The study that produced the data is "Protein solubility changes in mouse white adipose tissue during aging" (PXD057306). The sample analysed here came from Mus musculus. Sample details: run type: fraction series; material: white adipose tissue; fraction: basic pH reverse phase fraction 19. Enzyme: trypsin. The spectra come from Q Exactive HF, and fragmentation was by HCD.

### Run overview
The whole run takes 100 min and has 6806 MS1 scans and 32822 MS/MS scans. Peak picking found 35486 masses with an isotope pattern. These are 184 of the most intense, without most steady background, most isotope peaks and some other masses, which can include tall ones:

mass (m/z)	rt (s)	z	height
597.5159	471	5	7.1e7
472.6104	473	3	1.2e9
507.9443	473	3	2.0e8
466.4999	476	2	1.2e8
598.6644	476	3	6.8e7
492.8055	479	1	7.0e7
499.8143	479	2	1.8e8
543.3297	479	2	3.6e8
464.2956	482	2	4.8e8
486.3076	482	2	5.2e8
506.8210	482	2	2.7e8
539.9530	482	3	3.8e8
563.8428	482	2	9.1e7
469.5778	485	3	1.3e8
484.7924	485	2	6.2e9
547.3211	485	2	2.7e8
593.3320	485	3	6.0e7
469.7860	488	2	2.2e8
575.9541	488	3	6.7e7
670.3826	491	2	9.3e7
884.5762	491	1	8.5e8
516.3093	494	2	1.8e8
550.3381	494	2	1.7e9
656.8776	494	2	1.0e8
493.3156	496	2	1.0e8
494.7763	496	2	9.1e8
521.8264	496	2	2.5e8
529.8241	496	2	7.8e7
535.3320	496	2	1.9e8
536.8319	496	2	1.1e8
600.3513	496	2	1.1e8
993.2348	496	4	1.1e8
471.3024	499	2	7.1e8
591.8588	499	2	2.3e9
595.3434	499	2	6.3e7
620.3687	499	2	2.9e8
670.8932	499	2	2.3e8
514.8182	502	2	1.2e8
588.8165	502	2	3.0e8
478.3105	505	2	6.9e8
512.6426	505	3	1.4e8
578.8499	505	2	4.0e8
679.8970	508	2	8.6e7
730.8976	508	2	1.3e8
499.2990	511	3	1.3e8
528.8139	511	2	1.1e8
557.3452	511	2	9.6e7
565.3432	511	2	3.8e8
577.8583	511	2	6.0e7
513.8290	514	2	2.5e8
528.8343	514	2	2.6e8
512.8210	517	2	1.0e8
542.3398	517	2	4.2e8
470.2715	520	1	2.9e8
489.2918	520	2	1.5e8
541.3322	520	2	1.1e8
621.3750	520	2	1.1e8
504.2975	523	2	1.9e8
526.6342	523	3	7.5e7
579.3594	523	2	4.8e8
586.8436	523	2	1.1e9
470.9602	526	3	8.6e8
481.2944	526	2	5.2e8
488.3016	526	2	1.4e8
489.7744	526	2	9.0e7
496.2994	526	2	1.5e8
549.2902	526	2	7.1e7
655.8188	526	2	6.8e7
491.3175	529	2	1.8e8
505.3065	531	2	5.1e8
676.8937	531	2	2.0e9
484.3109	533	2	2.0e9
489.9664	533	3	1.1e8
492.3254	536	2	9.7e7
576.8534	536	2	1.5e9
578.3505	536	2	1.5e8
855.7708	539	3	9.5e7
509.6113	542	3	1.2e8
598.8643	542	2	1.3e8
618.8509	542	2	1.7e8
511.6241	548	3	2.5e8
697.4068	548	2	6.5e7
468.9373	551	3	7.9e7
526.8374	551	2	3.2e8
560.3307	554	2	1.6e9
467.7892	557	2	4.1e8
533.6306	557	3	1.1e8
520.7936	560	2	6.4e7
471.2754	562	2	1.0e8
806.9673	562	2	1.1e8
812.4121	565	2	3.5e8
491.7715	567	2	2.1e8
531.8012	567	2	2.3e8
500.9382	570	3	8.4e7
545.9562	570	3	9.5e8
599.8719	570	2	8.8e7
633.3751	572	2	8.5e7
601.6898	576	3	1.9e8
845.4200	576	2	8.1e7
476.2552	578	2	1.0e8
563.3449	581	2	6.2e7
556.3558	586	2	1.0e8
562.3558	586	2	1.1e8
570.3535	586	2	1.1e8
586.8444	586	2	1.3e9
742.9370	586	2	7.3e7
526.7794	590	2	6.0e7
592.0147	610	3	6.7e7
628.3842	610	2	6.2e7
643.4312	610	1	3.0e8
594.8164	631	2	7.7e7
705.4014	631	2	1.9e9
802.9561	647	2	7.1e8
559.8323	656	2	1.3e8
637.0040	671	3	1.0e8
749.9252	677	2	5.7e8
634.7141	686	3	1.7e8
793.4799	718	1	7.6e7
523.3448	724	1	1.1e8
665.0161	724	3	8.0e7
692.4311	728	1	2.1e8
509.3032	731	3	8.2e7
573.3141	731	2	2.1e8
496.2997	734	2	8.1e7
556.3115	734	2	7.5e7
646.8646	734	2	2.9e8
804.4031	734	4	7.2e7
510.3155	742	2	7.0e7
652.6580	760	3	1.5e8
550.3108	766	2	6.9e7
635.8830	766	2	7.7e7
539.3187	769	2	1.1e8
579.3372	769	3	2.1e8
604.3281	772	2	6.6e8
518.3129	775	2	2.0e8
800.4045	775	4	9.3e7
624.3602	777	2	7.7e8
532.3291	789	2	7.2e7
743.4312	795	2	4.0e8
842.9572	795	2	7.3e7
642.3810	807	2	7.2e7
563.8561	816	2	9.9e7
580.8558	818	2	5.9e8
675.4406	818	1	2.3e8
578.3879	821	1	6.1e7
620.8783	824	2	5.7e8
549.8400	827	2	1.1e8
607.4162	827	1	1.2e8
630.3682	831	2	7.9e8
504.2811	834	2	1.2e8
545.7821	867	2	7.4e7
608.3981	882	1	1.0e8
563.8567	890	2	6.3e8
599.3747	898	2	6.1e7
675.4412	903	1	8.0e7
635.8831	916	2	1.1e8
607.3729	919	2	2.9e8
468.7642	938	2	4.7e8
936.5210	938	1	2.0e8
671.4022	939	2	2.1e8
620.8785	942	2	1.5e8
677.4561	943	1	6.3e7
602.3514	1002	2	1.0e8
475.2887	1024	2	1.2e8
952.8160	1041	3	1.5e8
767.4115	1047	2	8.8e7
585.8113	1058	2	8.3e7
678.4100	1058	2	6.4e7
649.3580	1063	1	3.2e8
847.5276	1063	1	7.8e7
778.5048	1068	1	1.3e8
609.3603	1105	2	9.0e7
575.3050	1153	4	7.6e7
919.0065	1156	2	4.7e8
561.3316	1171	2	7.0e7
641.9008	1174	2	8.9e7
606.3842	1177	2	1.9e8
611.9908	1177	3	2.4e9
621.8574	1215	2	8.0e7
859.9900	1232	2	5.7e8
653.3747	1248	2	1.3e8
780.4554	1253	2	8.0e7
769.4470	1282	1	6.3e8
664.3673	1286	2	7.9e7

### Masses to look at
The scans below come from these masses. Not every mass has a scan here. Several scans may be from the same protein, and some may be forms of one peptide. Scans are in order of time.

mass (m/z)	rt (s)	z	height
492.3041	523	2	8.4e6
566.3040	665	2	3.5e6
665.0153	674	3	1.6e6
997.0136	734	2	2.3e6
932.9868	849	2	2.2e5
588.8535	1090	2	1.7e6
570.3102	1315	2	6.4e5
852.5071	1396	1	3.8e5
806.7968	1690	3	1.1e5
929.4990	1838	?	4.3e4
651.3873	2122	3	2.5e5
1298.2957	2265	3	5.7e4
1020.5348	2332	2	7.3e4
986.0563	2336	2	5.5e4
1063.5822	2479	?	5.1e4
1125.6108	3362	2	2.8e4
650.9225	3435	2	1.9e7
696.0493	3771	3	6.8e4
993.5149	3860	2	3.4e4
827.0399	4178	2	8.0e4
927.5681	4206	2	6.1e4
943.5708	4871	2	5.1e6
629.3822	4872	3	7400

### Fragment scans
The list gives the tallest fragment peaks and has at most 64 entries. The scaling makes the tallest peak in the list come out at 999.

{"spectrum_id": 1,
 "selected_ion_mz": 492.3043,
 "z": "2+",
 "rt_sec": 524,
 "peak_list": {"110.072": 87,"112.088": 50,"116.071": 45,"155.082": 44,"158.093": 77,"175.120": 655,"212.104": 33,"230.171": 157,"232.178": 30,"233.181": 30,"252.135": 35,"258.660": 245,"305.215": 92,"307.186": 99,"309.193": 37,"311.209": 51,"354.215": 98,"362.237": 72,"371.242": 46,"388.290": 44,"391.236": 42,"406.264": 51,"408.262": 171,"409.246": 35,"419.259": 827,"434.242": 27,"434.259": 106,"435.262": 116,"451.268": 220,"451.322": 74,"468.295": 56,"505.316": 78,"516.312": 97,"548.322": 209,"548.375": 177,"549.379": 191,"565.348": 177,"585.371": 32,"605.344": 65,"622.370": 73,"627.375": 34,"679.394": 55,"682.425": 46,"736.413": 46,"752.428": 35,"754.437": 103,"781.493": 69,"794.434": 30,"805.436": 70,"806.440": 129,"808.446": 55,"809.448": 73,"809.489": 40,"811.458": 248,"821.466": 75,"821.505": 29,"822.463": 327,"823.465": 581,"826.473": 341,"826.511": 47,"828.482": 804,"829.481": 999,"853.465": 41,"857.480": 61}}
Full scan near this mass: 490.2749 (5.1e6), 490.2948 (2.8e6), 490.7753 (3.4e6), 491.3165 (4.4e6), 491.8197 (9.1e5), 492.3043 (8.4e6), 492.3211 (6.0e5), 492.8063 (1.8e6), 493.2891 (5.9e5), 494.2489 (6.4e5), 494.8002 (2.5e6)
Shortlist:
#1 [+304.2071]-GGPPPVR [high, 98%]
Peaks accounted for: imm. R-NH3 (112.088) | y1-NH3 (158.093) | y1 (175.120) | internal GPP (252.135) | tag ion (305.215) | y3-NH3 (354.215) | b1 (362.237) | y3 (371.242) | internal PPPV (391.236) | b2 (419.259) | y4-NH3 (451.268) | y4 (468.295) | b3 (516.312) | y5-NH3 (548.322) | y5 (565.348) | y6-NH3 (605.344) | y6 (622.370) | a6 (781.493) | b6 (809.489)

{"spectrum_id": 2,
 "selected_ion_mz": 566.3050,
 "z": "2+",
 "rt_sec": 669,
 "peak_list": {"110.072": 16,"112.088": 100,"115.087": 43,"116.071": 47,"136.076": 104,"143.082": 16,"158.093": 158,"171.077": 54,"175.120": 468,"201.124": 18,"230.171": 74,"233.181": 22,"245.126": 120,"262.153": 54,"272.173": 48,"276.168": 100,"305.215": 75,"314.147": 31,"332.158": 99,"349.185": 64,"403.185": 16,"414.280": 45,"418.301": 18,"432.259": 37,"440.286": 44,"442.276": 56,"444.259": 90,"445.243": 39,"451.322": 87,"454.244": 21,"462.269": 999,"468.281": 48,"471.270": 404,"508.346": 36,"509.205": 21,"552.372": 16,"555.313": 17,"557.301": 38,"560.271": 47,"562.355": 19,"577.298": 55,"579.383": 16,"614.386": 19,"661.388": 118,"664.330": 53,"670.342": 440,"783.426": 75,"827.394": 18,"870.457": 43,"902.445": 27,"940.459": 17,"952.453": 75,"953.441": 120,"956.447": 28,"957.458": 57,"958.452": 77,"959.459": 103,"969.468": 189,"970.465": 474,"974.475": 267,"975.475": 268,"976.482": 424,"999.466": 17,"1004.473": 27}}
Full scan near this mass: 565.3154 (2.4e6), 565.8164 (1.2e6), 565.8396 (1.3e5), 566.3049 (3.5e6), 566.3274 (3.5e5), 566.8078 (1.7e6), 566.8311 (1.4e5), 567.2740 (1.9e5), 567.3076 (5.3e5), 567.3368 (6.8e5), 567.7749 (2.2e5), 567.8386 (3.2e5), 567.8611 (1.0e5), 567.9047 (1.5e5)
Shortlist:
#1 [+304.2071]-YSDISSR [high, 99%]
Peaks accounted for: imm. R-NH3 (112.088) | imm. Y (136.076) | y1-NH3 (158.093) | y1 (175.120) | internal IS (201.124) | y2-NH3 (245.126) | y2 (262.153) | tag ion (305.215) | y3-NH3 (332.158) | y3 (349.185) | internal SDIS (403.185) | a1 (440.286) | y4-H2O (444.259) | y4-NH3 (445.243) | y4 (462.269) | b1 (468.281) | b2 (555.313) | p-H2O++ (557.301) | y5-NH3 (560.271) | y5 (577.298) | y6 (664.330) | b3 (670.342) | b4 (783.426) | b5 (870.457)

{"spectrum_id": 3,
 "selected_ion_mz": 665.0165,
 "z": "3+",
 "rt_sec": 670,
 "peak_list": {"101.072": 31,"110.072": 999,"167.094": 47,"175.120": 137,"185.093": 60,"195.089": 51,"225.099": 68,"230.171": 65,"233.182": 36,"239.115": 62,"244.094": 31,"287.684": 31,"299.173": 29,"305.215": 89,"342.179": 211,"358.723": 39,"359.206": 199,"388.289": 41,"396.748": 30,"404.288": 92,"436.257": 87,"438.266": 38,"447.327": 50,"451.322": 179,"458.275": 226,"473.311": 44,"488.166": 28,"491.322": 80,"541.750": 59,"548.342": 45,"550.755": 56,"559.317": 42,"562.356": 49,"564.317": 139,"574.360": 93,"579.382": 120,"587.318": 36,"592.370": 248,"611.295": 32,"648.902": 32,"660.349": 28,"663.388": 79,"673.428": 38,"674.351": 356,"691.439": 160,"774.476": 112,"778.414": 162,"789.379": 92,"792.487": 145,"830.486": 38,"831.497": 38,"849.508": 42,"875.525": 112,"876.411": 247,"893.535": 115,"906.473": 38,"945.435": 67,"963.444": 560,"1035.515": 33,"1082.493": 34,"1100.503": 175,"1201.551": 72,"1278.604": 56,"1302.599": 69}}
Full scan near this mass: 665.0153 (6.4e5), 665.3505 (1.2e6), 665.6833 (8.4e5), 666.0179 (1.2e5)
Shortlist:
#1 [+304.2071]-VSTVTTHSSDSEVPSR [high, 99%]
Peaks accounted for: imm. H (110.072) | y1 (175.120) | internal PS (185.093) | internal HS (225.099) | internal TH (239.115) | tag ion (305.215) | y3-NH3 (342.179) | y3 (359.206) | b1 (404.288) | y4 (458.275) | b2-H2O (473.311) | b2 (491.322) | y10-H2O++ (541.750) | y10++ (550.755) | b8++ (559.317) | b3-H2O (574.360) | y5 (587.318) | b3 (592.370) | b10++ (660.349) | b4-H2O (673.428) | y6 (674.351) | b4 (691.439) | b5-H2O (774.476) | y7 (789.379) | b5 (792.487) | b6-H2O (875.525) | y8 (876.411) | b6 (893.535) | y9-H2O (945.435) | y9 (963.444) | y10-H2O (1082.493) | y10 (1100.503) | y11 (1201.551) | y12 (1302.599)

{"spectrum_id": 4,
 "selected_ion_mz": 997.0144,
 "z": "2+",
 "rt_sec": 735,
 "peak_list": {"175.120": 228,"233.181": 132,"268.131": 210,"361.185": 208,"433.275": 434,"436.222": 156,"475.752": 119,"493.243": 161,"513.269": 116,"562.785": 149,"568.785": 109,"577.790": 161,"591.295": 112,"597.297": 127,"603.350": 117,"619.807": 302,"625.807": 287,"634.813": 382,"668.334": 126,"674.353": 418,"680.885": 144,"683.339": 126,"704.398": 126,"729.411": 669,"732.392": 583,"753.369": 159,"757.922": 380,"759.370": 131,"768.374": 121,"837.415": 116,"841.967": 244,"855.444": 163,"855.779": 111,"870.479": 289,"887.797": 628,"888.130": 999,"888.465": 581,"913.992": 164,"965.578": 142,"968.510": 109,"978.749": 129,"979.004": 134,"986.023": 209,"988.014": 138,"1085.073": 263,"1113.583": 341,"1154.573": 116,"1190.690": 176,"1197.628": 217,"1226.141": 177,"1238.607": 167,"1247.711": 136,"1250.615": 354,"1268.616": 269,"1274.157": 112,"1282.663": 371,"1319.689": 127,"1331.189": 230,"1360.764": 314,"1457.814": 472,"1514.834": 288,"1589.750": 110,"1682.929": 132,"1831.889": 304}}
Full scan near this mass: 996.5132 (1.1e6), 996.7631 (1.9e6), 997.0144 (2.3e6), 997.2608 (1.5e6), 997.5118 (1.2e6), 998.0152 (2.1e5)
Shortlist:
#1 [+304.2071]-VSTVTTHSSDSEVPSR [fairly high, 90%]
Peaks accounted for: y1 (175.120) | y6 (674.353) | b12-H2O++ (759.370) | b12++ (768.374) | p-H2O++ (988.014) | b10 (1319.689) | y15 (1589.750)

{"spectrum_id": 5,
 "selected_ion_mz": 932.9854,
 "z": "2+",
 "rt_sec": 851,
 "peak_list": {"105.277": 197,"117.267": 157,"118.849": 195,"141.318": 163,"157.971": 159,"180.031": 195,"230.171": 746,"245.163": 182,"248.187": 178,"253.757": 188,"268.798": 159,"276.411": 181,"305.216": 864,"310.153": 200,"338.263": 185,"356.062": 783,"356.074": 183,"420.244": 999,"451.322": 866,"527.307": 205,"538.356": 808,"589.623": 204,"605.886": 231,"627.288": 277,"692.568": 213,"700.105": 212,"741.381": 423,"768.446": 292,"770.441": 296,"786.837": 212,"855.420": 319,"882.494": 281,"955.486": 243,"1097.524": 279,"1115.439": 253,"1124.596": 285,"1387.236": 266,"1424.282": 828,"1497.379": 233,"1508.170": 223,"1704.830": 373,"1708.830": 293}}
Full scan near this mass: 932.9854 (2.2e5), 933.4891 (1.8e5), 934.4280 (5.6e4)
Shortlist:
#1 [+304.2071]-DSFSNQNTESK[+304.2071] [high, 99%]
Peaks accounted for: tag ion (305.216) | b1 (420.244) | y1 (451.322) | y2 (538.356) | b4 (741.381) | y4 (768.446) | b5 (855.420) | y5 (882.494) | b7 (1097.524) | y7 (1124.596)

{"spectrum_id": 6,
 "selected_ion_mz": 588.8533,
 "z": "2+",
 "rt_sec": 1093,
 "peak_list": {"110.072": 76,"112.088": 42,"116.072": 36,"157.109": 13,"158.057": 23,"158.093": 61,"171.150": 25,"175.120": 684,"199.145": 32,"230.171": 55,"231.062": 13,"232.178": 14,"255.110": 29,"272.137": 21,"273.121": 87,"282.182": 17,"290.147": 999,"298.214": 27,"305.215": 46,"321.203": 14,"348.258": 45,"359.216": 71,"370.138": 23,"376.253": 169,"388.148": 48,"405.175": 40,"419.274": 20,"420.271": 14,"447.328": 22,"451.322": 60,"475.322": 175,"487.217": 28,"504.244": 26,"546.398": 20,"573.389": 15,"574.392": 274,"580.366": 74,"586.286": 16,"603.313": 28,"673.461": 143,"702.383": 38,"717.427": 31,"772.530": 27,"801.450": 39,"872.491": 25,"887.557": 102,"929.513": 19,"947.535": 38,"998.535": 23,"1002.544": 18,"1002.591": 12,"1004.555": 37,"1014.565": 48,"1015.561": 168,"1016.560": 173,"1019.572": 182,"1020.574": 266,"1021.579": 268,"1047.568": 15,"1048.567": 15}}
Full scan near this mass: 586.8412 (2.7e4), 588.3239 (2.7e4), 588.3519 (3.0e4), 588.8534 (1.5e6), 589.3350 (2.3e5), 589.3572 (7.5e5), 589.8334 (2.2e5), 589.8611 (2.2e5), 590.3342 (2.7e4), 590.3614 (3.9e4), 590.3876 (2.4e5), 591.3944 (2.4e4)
Shortlist:
#1 [+304.2071]-AVVVVDDR [high, 99%]
Peaks accounted for: imm. R-NH3 (112.088) | y1-H2O (157.109) | y1-NH3 (158.093) | internal VV-CO (171.150) | y1 (175.120) | internal VV (199.145) | internal DD (231.062) | y2-H2O (272.137) | y2-NH3 (273.121) | y2 (290.147) | internal VVV (298.214) | tag ion (305.215) | a1 (348.258) | b1 (376.253) | y3-NH3 (388.148) | y3 (405.175) | a2 (447.328) | b2 (475.322) | y4-NH3 (487.217) | y4 (504.244) | a3 (546.398) | b3 (574.392) | y5-NH3 (586.286) | y5 (603.313) | b4 (673.461) | y6 (702.383) | b5 (772.530) | y7 (801.450) | b6 (887.557) | b7 (1002.591)

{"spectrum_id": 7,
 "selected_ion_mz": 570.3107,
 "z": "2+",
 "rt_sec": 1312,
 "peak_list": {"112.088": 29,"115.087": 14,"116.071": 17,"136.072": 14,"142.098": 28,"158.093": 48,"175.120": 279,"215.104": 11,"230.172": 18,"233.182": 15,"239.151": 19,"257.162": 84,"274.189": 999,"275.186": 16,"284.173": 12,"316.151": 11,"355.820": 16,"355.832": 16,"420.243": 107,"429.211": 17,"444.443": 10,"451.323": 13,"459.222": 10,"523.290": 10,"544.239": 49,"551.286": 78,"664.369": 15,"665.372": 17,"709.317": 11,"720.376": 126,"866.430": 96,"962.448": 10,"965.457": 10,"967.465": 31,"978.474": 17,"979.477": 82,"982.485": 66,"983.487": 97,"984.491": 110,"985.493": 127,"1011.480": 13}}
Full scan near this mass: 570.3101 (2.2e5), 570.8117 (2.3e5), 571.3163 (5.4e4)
Shortlist:
#1 [+304.2071]-DMLSDVR [fairly high, 95%]
Peaks accounted for: imm. R-NH3 (112.088) | y1-NH3 (158.093) | y1 (175.120) | internal DV (215.104) | y2-NH3 (257.162) | y2 (274.189) | internal LSD (316.151) | b1 (420.243) | y4-NH3 (459.222) | a2 (523.290) | b2 (551.286) | b3 (664.369) | y6 (720.376) | b5 (866.430)

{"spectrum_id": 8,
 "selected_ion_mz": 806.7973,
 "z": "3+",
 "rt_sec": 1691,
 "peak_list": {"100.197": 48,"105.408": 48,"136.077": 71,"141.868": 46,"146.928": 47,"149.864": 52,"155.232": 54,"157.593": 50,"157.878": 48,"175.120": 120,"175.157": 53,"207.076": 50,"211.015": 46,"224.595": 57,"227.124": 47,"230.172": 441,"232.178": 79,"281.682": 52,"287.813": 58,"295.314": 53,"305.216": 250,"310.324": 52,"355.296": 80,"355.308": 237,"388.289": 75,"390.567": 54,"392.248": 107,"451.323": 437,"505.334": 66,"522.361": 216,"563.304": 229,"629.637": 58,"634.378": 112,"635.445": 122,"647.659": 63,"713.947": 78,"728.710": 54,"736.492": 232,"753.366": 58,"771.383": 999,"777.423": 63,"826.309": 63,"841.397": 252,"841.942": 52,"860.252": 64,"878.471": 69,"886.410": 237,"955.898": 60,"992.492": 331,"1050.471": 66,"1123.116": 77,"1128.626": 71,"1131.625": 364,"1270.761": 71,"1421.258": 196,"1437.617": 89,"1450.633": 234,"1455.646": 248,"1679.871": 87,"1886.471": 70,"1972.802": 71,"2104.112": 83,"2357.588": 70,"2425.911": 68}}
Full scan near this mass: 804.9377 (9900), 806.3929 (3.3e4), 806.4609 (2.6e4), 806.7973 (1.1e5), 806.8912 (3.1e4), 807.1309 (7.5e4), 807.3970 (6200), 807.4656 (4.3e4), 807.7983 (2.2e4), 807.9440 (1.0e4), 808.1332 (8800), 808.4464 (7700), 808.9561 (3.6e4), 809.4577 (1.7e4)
Shortlist:
#1 [+304.2071]-SLENEDK[+304.2071]EETLAK[+304.2071] [high, 99%]
Peaks accounted for: tag ion (305.216) | b1 (392.248) | y1 (451.323) | b2 (505.334) | y2 (522.361) | b3 (634.378) | y3 (635.445) | y7++ (713.947) | y4 (736.492) | b8++ (777.423) | b9++ (841.942) | b6 (992.492)

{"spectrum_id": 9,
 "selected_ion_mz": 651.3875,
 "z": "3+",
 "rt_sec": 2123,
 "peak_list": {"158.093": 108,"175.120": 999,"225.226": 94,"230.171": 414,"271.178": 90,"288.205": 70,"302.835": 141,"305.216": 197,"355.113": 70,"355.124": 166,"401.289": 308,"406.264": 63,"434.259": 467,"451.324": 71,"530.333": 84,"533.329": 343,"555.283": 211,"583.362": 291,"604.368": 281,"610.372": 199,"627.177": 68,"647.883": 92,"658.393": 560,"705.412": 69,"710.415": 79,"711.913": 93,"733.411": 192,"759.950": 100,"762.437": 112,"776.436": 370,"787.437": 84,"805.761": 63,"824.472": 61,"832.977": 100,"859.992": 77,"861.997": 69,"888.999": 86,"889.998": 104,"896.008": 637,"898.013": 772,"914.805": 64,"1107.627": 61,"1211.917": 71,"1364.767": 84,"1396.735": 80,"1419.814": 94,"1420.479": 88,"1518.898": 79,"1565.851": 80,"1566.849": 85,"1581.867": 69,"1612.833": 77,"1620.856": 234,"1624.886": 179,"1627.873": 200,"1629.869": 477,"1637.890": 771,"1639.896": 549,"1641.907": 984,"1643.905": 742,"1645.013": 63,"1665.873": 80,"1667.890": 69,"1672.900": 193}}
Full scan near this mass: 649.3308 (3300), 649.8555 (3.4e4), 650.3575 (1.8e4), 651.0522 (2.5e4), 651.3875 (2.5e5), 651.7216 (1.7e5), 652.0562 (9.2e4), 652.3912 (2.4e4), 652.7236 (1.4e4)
Shortlist:
#1 [+304.2071]-EVAEK[+304.2071]EQELLR [high, 99%]
Peaks accounted for: y1-NH3 (158.093) | y1 (175.120) | y2-NH3 (271.178) | y2 (288.205) | tag ion (305.216) | y3 (401.289) | a1 (406.264) | b1 (434.259) | y4 (530.333) | b2 (533.329) | b5++ (583.362) | b3 (604.368) | y7++ (610.372) | b6++ (647.883) | y5 (658.393) | a4 (705.412) | y9++ (710.415) | b7++ (711.913) | b4 (733.411) | y10++ (759.950) | internal AEK[+304.2071]E (762.437) | b8++ (776.436) | y6 (787.437) | b9-NH3++ (824.472) | b9++ (832.977) | y9 (1419.814) | y10 (1518.898)

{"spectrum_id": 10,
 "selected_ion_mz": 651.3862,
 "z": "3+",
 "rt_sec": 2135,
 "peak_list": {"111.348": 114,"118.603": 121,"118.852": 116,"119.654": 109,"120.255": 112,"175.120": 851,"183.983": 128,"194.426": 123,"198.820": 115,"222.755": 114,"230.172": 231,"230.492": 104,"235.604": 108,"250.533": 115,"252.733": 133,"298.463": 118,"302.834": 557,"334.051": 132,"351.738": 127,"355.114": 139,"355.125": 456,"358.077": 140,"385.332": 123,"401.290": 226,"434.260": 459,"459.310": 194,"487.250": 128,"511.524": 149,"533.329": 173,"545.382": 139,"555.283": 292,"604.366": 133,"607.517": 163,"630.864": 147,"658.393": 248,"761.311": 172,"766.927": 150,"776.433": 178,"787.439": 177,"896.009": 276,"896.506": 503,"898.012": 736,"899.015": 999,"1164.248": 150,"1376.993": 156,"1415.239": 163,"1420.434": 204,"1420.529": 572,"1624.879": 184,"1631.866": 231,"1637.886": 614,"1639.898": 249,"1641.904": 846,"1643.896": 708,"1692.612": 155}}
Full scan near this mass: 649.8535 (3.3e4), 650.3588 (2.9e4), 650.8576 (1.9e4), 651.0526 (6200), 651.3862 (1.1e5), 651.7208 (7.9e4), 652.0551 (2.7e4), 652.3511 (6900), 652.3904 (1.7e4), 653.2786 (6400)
Same precursor as scan 9 and at about the same time. Shared peaks include scan 9's b1, b2, b3, b8++, y1, y3, y5 and y6.
Shortlist:
#1 [+304.2071]-EVAEK[+304.2071]EQELLR [high, 99%]
Peaks accounted for: y1 (175.120) | y3 (401.290) | b1 (434.260) | b2 (533.329) | b3 (604.366) | y5 (658.393) | b8++ (776.433) | y6 (787.439)

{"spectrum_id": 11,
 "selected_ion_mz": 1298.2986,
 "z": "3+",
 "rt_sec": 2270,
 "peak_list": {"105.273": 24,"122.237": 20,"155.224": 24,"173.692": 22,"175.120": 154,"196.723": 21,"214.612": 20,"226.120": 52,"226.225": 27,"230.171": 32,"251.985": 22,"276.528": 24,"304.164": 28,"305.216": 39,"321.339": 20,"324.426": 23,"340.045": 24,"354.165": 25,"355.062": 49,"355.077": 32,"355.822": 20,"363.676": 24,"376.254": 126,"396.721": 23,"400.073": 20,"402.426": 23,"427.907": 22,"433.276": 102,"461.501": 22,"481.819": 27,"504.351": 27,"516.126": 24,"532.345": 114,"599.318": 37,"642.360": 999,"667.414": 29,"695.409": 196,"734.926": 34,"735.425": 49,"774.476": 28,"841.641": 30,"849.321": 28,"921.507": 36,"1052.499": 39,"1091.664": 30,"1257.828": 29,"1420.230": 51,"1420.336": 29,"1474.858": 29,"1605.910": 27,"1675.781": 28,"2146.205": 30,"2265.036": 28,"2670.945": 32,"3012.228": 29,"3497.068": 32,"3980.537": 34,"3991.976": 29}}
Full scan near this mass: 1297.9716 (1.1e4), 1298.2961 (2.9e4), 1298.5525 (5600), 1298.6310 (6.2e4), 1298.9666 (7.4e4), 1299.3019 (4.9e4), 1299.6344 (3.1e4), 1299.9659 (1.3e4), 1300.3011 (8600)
Shortlist:
#1 [+304.2071]-AGVYPEK[+304.2071]DQAENEDGAQENTFSM[+15.9949]DPQLER [fairly high, 90%]
Peaks accounted for: y1 (175.120) | internal PQ (226.120) | y2 (304.164) | tag ion (305.216) | b1 (376.254) | b2 (433.276) | a3 (504.351) | b3 (532.345) | y5 (642.360) | a4 (667.414) | b4 (695.409) | b8++ (734.926) | b8++ isotope (735.425) | b6 (921.507)

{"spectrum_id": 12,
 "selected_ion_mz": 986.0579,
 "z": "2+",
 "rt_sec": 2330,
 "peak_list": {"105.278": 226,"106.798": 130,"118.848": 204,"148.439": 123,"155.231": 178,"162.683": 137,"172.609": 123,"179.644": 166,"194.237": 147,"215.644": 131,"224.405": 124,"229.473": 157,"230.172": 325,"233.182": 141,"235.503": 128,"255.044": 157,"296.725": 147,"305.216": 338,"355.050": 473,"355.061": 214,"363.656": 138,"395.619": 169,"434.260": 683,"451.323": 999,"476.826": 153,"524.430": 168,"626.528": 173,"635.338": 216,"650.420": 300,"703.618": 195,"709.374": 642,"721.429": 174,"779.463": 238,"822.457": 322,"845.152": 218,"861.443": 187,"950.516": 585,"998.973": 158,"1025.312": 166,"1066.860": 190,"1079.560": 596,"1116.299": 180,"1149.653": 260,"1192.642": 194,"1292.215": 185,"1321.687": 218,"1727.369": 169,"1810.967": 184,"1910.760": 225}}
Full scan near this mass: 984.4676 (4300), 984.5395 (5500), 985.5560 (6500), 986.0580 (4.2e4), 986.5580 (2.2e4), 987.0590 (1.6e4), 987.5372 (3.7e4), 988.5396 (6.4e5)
Shortlist:
#1 [+304.2071]-ETSSLQELEAQK[+304.2071] [high, 99%]
Peaks accounted for: tag ion (305.216) | b1 (434.260) | y1 (451.323) | y3 (650.420) | b4 (709.374) | y4 (779.463) | b5 (822.457) | b6 (950.516) | b7 (1079.560) | y7 (1149.653) | b8 (1192.642) | b9 (1321.687)

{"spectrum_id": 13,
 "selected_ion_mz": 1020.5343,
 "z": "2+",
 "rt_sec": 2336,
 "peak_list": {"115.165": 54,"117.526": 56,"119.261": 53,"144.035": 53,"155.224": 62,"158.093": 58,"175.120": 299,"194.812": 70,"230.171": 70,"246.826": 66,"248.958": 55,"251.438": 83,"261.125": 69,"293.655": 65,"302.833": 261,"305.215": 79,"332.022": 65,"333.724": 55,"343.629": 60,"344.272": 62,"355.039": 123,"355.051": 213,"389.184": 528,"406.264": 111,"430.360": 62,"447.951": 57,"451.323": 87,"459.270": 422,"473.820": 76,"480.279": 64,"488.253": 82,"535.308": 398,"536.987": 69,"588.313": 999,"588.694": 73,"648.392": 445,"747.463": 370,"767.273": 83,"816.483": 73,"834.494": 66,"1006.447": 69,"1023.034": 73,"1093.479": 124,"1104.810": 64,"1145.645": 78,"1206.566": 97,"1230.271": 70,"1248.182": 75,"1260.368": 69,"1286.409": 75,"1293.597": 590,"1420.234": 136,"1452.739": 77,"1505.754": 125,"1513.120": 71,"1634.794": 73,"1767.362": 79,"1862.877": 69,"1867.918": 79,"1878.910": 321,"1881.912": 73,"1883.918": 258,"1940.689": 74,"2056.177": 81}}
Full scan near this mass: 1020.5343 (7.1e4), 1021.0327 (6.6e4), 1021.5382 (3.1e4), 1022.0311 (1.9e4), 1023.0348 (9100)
Shortlist:
#1 [+304.2071]-TELVSISSSEDEGNLR [high, 99%]
Peaks accounted for: y1-NH3 (158.093) | y1 (175.120) | tag ion (305.215) | b1 (406.264) | y4 (459.270) | b2 (535.308) | y5 (588.313) | b3 (648.392) | b4 (747.463) | b5-H2O (816.483) | b5 (834.494) | y9 (1006.447) | y10 (1093.479) | y11 (1206.566) | y12 (1293.597) | b11 (1452.739) | y14 (1505.754) | y15 (1634.794)

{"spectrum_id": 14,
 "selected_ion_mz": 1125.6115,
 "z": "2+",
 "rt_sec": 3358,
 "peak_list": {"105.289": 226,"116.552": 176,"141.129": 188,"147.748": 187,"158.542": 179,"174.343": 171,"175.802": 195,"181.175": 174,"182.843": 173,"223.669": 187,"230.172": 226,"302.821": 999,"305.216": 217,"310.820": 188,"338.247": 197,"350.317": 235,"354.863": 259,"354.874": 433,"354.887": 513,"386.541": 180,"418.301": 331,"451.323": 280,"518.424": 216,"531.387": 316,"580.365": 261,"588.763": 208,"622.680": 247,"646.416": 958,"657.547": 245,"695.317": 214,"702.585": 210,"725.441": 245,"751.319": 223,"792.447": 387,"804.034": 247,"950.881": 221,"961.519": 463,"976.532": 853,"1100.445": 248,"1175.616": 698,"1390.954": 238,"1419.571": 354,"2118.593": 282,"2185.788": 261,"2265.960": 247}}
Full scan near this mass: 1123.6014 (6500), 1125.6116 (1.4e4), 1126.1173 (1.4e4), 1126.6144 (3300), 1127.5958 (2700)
Shortlist:
#1 [+304.2071]-LLDAEDVDVPSPDEK[+304.2071] [high, 99%]
Peaks accounted for: tag ion (305.216) | b1 (418.301) | y1 (451.323) | b2 (531.387) | y2 (580.365) | b3 (646.416) | y4 (792.447) | b6 (961.519) | y6 (976.532) | b8 (1175.616)

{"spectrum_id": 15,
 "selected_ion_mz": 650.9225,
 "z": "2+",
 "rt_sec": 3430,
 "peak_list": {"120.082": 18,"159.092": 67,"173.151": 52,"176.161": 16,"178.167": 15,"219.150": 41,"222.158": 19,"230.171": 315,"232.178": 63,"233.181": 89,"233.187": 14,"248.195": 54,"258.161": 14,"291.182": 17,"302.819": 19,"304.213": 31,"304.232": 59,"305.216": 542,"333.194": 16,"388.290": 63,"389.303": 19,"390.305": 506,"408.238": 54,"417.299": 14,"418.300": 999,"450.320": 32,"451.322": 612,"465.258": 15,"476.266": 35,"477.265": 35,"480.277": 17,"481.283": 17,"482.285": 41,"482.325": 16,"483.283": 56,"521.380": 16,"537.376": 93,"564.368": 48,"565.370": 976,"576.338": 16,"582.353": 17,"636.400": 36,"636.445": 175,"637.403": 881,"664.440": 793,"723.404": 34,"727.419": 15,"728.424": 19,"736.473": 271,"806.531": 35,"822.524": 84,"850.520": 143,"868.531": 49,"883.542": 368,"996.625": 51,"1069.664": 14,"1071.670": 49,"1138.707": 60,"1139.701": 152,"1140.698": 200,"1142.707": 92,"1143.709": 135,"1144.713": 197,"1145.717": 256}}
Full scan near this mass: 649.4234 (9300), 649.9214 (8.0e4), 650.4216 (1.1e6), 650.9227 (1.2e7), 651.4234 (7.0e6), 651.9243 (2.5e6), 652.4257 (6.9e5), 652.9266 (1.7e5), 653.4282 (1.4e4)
Shortlist: none found

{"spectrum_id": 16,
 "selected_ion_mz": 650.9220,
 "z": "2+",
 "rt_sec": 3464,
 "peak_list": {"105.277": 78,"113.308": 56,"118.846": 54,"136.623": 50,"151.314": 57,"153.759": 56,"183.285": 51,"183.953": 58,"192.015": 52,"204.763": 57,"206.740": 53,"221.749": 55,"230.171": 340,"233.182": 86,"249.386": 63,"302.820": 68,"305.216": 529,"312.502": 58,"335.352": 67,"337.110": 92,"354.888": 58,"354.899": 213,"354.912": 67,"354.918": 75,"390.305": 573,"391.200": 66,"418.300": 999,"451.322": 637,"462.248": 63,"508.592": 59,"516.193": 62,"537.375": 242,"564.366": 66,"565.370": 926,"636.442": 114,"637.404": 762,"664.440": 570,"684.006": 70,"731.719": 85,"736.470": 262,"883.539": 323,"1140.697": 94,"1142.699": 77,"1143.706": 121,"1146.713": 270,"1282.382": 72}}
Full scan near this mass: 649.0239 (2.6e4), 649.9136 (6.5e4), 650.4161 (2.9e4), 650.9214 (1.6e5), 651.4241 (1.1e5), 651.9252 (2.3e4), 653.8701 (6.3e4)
Shortlist: not identified

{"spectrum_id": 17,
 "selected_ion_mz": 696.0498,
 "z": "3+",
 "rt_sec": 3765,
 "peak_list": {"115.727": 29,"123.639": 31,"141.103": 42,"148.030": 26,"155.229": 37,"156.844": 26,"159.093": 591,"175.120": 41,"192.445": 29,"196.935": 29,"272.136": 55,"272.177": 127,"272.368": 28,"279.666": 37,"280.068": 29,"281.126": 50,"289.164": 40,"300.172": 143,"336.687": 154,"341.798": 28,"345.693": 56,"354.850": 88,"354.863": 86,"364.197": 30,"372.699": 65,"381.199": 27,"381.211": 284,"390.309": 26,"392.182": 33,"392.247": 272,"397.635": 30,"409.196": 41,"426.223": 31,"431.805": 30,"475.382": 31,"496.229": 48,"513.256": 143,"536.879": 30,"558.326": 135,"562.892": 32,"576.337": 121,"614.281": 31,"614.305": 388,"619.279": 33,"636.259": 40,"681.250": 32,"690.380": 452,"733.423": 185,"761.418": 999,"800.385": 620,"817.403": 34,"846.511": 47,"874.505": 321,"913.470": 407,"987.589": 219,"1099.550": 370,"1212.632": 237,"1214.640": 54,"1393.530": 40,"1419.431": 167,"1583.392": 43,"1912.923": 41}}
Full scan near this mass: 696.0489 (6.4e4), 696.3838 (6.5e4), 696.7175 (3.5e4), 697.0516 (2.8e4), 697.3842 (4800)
Shortlist:
#1 [+304.2071]-SPSNAILWLWTSHNR [high, 99%]
Peaks accounted for: imm. W (159.093) | y1 (175.120) | y2-NH3 (272.136) | internal LW-CO (272.177) | y2 (289.164) | internal LW (300.172) | y6-NH3++ (392.182) | b1 (392.247) | y3-NH3 (409.196) | y3 (426.223) | y4-NH3 (496.229) | y4 (513.256) | b3-H2O (558.326) | b3 (576.337) | y5 (614.305) | b4 (690.380) | a5 (733.423) | b5 (761.418) | y6 (800.385) | a6 (846.511) | b6 (874.505) | y7 (913.470) | b7 (987.589) | y8 (1099.550) | y9 (1212.632)

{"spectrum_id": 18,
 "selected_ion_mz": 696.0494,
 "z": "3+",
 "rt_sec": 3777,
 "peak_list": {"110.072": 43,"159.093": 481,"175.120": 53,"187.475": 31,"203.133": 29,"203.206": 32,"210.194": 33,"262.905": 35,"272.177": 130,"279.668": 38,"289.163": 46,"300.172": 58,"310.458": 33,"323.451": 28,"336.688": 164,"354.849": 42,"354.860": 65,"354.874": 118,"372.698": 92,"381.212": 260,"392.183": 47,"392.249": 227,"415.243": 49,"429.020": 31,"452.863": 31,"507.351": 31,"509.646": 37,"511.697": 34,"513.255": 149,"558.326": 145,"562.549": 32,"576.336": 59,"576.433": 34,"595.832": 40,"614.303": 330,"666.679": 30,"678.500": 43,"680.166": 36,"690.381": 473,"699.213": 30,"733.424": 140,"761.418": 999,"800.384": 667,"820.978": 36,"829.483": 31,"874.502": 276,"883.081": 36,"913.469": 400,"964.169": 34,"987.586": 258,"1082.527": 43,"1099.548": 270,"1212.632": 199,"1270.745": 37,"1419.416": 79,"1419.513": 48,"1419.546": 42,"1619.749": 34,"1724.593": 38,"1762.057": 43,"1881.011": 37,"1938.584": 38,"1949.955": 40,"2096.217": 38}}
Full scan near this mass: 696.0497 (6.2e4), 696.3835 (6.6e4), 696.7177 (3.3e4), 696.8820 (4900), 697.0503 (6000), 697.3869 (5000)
The same precursor as scan 17 and at about the same time. The peaks in common include scan 17's y1, y2, y4, y5, y6, y7, y8 and y9.
Shortlist:
#1 [+304.2071]-SPSNAILWLWTSHNR [high, 99%]
Peaks accounted for: imm. H (110.072) | imm. W (159.093) | y1 (175.120) | internal LW-CO (272.177) | y2 (289.163) | internal LW (300.172) | y6-NH3++ (392.183) | b1 (392.249) | y4 (513.255) | b3-H2O (558.326) | b3 (576.336) | y5 (614.303) | b4 (690.381) | a5 (733.424) | b5 (761.418) | y6 (800.384) | b6 (874.502) | y7 (913.469) | b7 (987.586) | y8-NH3 (1082.527) | y8 (1099.548) | y9 (1212.632)

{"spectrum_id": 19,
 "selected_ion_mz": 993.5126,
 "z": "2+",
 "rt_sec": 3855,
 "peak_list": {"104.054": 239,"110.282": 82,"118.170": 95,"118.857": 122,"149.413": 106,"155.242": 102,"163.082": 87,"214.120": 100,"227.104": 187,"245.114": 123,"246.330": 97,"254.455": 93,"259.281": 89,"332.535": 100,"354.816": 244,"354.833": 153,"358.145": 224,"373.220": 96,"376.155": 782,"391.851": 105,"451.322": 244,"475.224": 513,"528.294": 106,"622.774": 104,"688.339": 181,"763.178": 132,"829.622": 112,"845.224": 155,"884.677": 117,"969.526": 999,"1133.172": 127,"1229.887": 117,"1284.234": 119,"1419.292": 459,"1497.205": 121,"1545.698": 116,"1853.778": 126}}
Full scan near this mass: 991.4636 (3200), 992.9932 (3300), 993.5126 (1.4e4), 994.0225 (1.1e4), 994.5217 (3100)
Shortlist:
#1 [+42.0106]-TTMVNVDTLPEYEK[+304.2071] [fairly high, 90%]
Peaks accounted for: imm. M (104.054) | internal VN (214.120) | b2-H2O (227.104) | b2 (245.114) | b3-H2O (358.145) | b3 (376.155) | y1 (451.322) | b4 (475.224) | b6 (688.339) | y5 (969.526)

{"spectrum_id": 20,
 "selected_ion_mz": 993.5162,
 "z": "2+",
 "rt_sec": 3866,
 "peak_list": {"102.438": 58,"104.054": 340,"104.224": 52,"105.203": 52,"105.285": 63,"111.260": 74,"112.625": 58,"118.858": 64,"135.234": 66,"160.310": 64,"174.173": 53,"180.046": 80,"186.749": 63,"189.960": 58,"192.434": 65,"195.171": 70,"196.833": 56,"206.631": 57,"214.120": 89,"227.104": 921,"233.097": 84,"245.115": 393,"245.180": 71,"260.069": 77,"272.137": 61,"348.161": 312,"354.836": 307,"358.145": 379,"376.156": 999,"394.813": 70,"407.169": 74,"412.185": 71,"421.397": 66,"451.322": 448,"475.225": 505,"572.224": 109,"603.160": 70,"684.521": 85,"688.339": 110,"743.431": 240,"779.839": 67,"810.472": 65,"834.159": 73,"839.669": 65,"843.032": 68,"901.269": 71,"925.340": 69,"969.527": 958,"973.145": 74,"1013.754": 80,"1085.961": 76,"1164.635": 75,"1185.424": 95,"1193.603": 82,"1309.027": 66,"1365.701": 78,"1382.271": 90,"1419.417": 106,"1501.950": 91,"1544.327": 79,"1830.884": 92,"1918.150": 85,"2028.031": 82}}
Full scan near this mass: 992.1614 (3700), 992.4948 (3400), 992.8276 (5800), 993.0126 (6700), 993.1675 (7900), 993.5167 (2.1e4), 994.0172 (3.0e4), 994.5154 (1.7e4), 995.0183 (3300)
Same precursor as scan 19 and at about the same time. The peaks in common include that scan's b2, b3, b4, b6, y1 and y5.
Shortlist:
#1 [+42.0106]-TTMVNVDTLPEYEK[+304.2071] [high, 99%]
Peaks accounted for: imm. M (104.054) | internal VN (214.120) | b2-H2O (227.104) | internal TM (233.097) | b2 (245.115) | a3 (348.161) | b3-H2O (358.145) | b3 (376.156) | y1 (451.322) | b4 (475.225) | b6 (688.339) | y3 (743.431) | y5 (969.527)

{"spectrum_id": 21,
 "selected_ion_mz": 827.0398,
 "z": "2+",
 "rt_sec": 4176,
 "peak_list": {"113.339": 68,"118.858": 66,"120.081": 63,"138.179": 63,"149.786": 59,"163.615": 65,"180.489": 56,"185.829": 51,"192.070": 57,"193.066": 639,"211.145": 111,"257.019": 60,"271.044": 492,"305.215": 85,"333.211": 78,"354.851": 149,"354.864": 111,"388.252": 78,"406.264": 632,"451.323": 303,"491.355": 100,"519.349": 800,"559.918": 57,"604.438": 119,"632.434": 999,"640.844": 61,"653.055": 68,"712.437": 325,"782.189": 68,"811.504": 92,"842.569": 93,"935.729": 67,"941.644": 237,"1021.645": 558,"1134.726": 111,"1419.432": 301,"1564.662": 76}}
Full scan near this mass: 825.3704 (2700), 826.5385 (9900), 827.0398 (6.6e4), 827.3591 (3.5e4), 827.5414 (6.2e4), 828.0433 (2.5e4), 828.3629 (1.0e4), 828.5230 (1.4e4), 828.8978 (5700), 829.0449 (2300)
Shortlist:
#1 [+304.2071]-TILPLVNFK[+304.2071] [high, 99%]
Peaks accounted for: imm. F (120.081) | internal LP (211.145) | tag ion (305.215) | b1 (406.264) | y1 (451.323) | a2 (491.355) | b2 (519.349) | a3 (604.438) | b3 (632.434) | y3 (712.437) | y4 (811.504) | b5 (842.569) | b6 (941.644) | y6 (1021.645) | y7 (1134.726)

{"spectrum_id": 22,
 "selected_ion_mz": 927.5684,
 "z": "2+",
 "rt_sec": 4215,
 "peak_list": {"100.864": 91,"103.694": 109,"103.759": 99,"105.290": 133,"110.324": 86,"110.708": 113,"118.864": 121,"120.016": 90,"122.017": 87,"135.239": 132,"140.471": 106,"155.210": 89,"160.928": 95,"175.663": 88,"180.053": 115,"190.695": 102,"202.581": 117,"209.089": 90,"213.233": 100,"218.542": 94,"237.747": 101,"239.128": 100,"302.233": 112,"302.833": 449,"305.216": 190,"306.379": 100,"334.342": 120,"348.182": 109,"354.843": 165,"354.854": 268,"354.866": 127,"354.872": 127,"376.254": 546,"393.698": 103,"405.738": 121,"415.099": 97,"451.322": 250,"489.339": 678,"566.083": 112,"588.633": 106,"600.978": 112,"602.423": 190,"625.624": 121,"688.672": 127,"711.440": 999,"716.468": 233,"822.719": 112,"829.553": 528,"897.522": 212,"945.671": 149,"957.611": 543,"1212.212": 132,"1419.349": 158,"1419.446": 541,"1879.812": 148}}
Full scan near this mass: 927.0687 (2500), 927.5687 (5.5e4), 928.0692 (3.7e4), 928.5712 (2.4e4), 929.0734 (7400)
Shortlist:
#1 [+304.2071]-AILNLQWPYK[+304.2071] [high, 99%]
Peaks accounted for: tag ion (305.216) | b1 (376.254) | y1 (451.322) | b2 (489.339) | b3 (602.423) | y3 (711.440) | b4 (716.468) | b5 (829.553) | y4 (897.522) | b6 (957.611)

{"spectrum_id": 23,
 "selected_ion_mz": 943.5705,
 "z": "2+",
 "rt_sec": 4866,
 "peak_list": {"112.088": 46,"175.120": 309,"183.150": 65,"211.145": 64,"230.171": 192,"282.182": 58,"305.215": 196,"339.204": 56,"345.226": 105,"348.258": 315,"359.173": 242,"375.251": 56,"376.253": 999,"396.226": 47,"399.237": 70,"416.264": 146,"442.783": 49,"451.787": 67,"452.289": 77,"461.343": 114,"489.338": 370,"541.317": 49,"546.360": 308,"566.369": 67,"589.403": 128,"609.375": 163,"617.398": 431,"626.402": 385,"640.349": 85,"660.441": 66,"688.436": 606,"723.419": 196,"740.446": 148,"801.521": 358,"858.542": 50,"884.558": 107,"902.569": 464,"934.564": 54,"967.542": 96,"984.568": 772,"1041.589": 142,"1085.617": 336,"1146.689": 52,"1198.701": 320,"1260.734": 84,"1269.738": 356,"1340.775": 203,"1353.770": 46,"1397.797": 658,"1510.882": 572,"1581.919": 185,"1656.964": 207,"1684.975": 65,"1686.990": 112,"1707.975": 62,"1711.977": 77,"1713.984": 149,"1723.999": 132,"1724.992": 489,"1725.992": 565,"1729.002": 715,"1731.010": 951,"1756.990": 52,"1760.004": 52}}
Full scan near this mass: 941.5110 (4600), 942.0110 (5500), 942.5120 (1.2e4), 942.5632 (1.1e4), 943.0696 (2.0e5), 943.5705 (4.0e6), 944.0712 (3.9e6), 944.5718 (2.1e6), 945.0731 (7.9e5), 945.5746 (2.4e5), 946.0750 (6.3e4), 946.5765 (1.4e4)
Shortlist:
#1 [+304.2071]-ALGAALTPFNPLAGLR [high, 99%]
Peaks accounted for: imm. R-NH3 (112.088) | y1 (175.120) | internal PL-CO (183.150) | internal PL (211.145) | internal PLA (282.182) | tag ion (305.215) | internal PLAG (339.204) | y3 (345.226) | a1 (348.258) | internal PFN (359.173) | b1 (376.253) | internal NPLA (396.226) | y4-NH3 (399.237) | y4 (416.264) | internal PLAGL (452.289) | a2 (461.343) | b2 (489.338) | b3 (546.360) | a4 (589.403) | y6-NH3 (609.375) | b4 (617.398) | y6 (626.402) | internal PFNPLA (640.349) | a5 (660.441) | b5 (688.436) | y7-NH3 (723.419) | y7 (740.446) | b6 (801.521) | b7-H2O (884.558) | b7 (902.569) | p-H2O++ (934.564) | y9-NH3 (967.542) | y9 (984.568) | y10 (1085.617) | b9 (1146.689) | y11 (1198.701) | b10 (1260.734) | y12 (1269.738) | y13 (1340.775) | y14 (1397.797) | y15 (1510.882)

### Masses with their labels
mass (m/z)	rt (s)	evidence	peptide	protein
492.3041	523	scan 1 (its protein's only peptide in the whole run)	[+304.2071]-GGPPPVR	Aoc3 (or a close relative) (rests on one peptide)
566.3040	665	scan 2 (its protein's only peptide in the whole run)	[+304.2071]-YSDISSR	Cd209d (rests on one peptide)
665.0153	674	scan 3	[+304.2071]-VSTVTTHSSDSEVPSR	Clu
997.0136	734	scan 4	[+304.2071]-VSTVTTHSSDSEVPSR	Clu
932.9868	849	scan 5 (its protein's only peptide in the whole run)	[+304.2071]-DSFSNQNTESK[+304.2071]	Dlc1 (rests on one peptide)
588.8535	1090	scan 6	[+304.2071]-AVVVVDDR	Pspc1
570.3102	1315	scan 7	[+304.2071]-DMLSDVR	Eps15l1
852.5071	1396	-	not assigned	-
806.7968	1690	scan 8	[+304.2071]-SLENEDK[+304.2071]EETLAK[+304.2071]	Macf1
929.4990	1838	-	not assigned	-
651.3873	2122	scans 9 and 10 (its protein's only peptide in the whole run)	[+304.2071]-EVAEK[+304.2071]EQELLR	Gbp9 (rests on one peptide)
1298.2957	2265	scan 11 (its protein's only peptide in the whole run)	[+304.2071]-AGVYPEK[+304.2071]DQAENEDGAQENTFSM[+15.9949]DPQLER	Dnm2 (rests on one peptide)
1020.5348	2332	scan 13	[+304.2071]-TELVSISSSEDEGNLR	Macf1
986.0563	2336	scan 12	[+304.2071]-ETSSLQELEAQK[+304.2071]	Eps15l1
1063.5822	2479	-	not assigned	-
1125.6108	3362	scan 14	[+304.2071]-LLDAEDVDVPSPDEK[+304.2071]	Macf1
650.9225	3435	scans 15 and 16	not assigned	-
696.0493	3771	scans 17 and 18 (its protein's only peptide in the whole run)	[+304.2071]-SPSNAILWLWTSHNR	Qsox1 (rests on one peptide)
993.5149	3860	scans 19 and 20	[+42.0106]-TTMVNVDTLPEYEK[+304.2071]	Plcg2
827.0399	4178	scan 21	[+304.2071]-TILPLVNFK[+304.2071]	Plcg2
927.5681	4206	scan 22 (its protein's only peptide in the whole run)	[+304.2071]-AILNLQWPYK[+304.2071]	Itgav (rests on one peptide)
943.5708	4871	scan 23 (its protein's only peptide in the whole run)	[+304.2071]-ALGAALTPFNPLAGLR	Abhd5 (rests on one peptide)
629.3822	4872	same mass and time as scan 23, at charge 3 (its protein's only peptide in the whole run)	[+304.2071]-ALGAALTPFNPLAGLR	Abhd5 (rests on one peptide)

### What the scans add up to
- Scans 7 and 12: 2 peptides of Epidermal growth factor receptor substrate 15-like 1 (Eps15l1, Q60902). These scans cover residues 429-440 and 459-465 of its 907 residues.
- Scans 8, 13 and 14: 3 peptides of Microtubule-actin cross-linking factor 1, isoforms 1/2/3/4 (Macf1, Q9QXZ0). These scans cover residues 270-284, 572-587 and 1035-1047 of its 7354 residues.
- Scans 19, 20 and 21: 2 peptides of 1-phosphatidylinositol 4,5-bisphosphate phosphodiesterase gamma-2 (Plcg2, Q8CIH5). These scans cover residues 2-15 and 168-176 of its 1265 residues.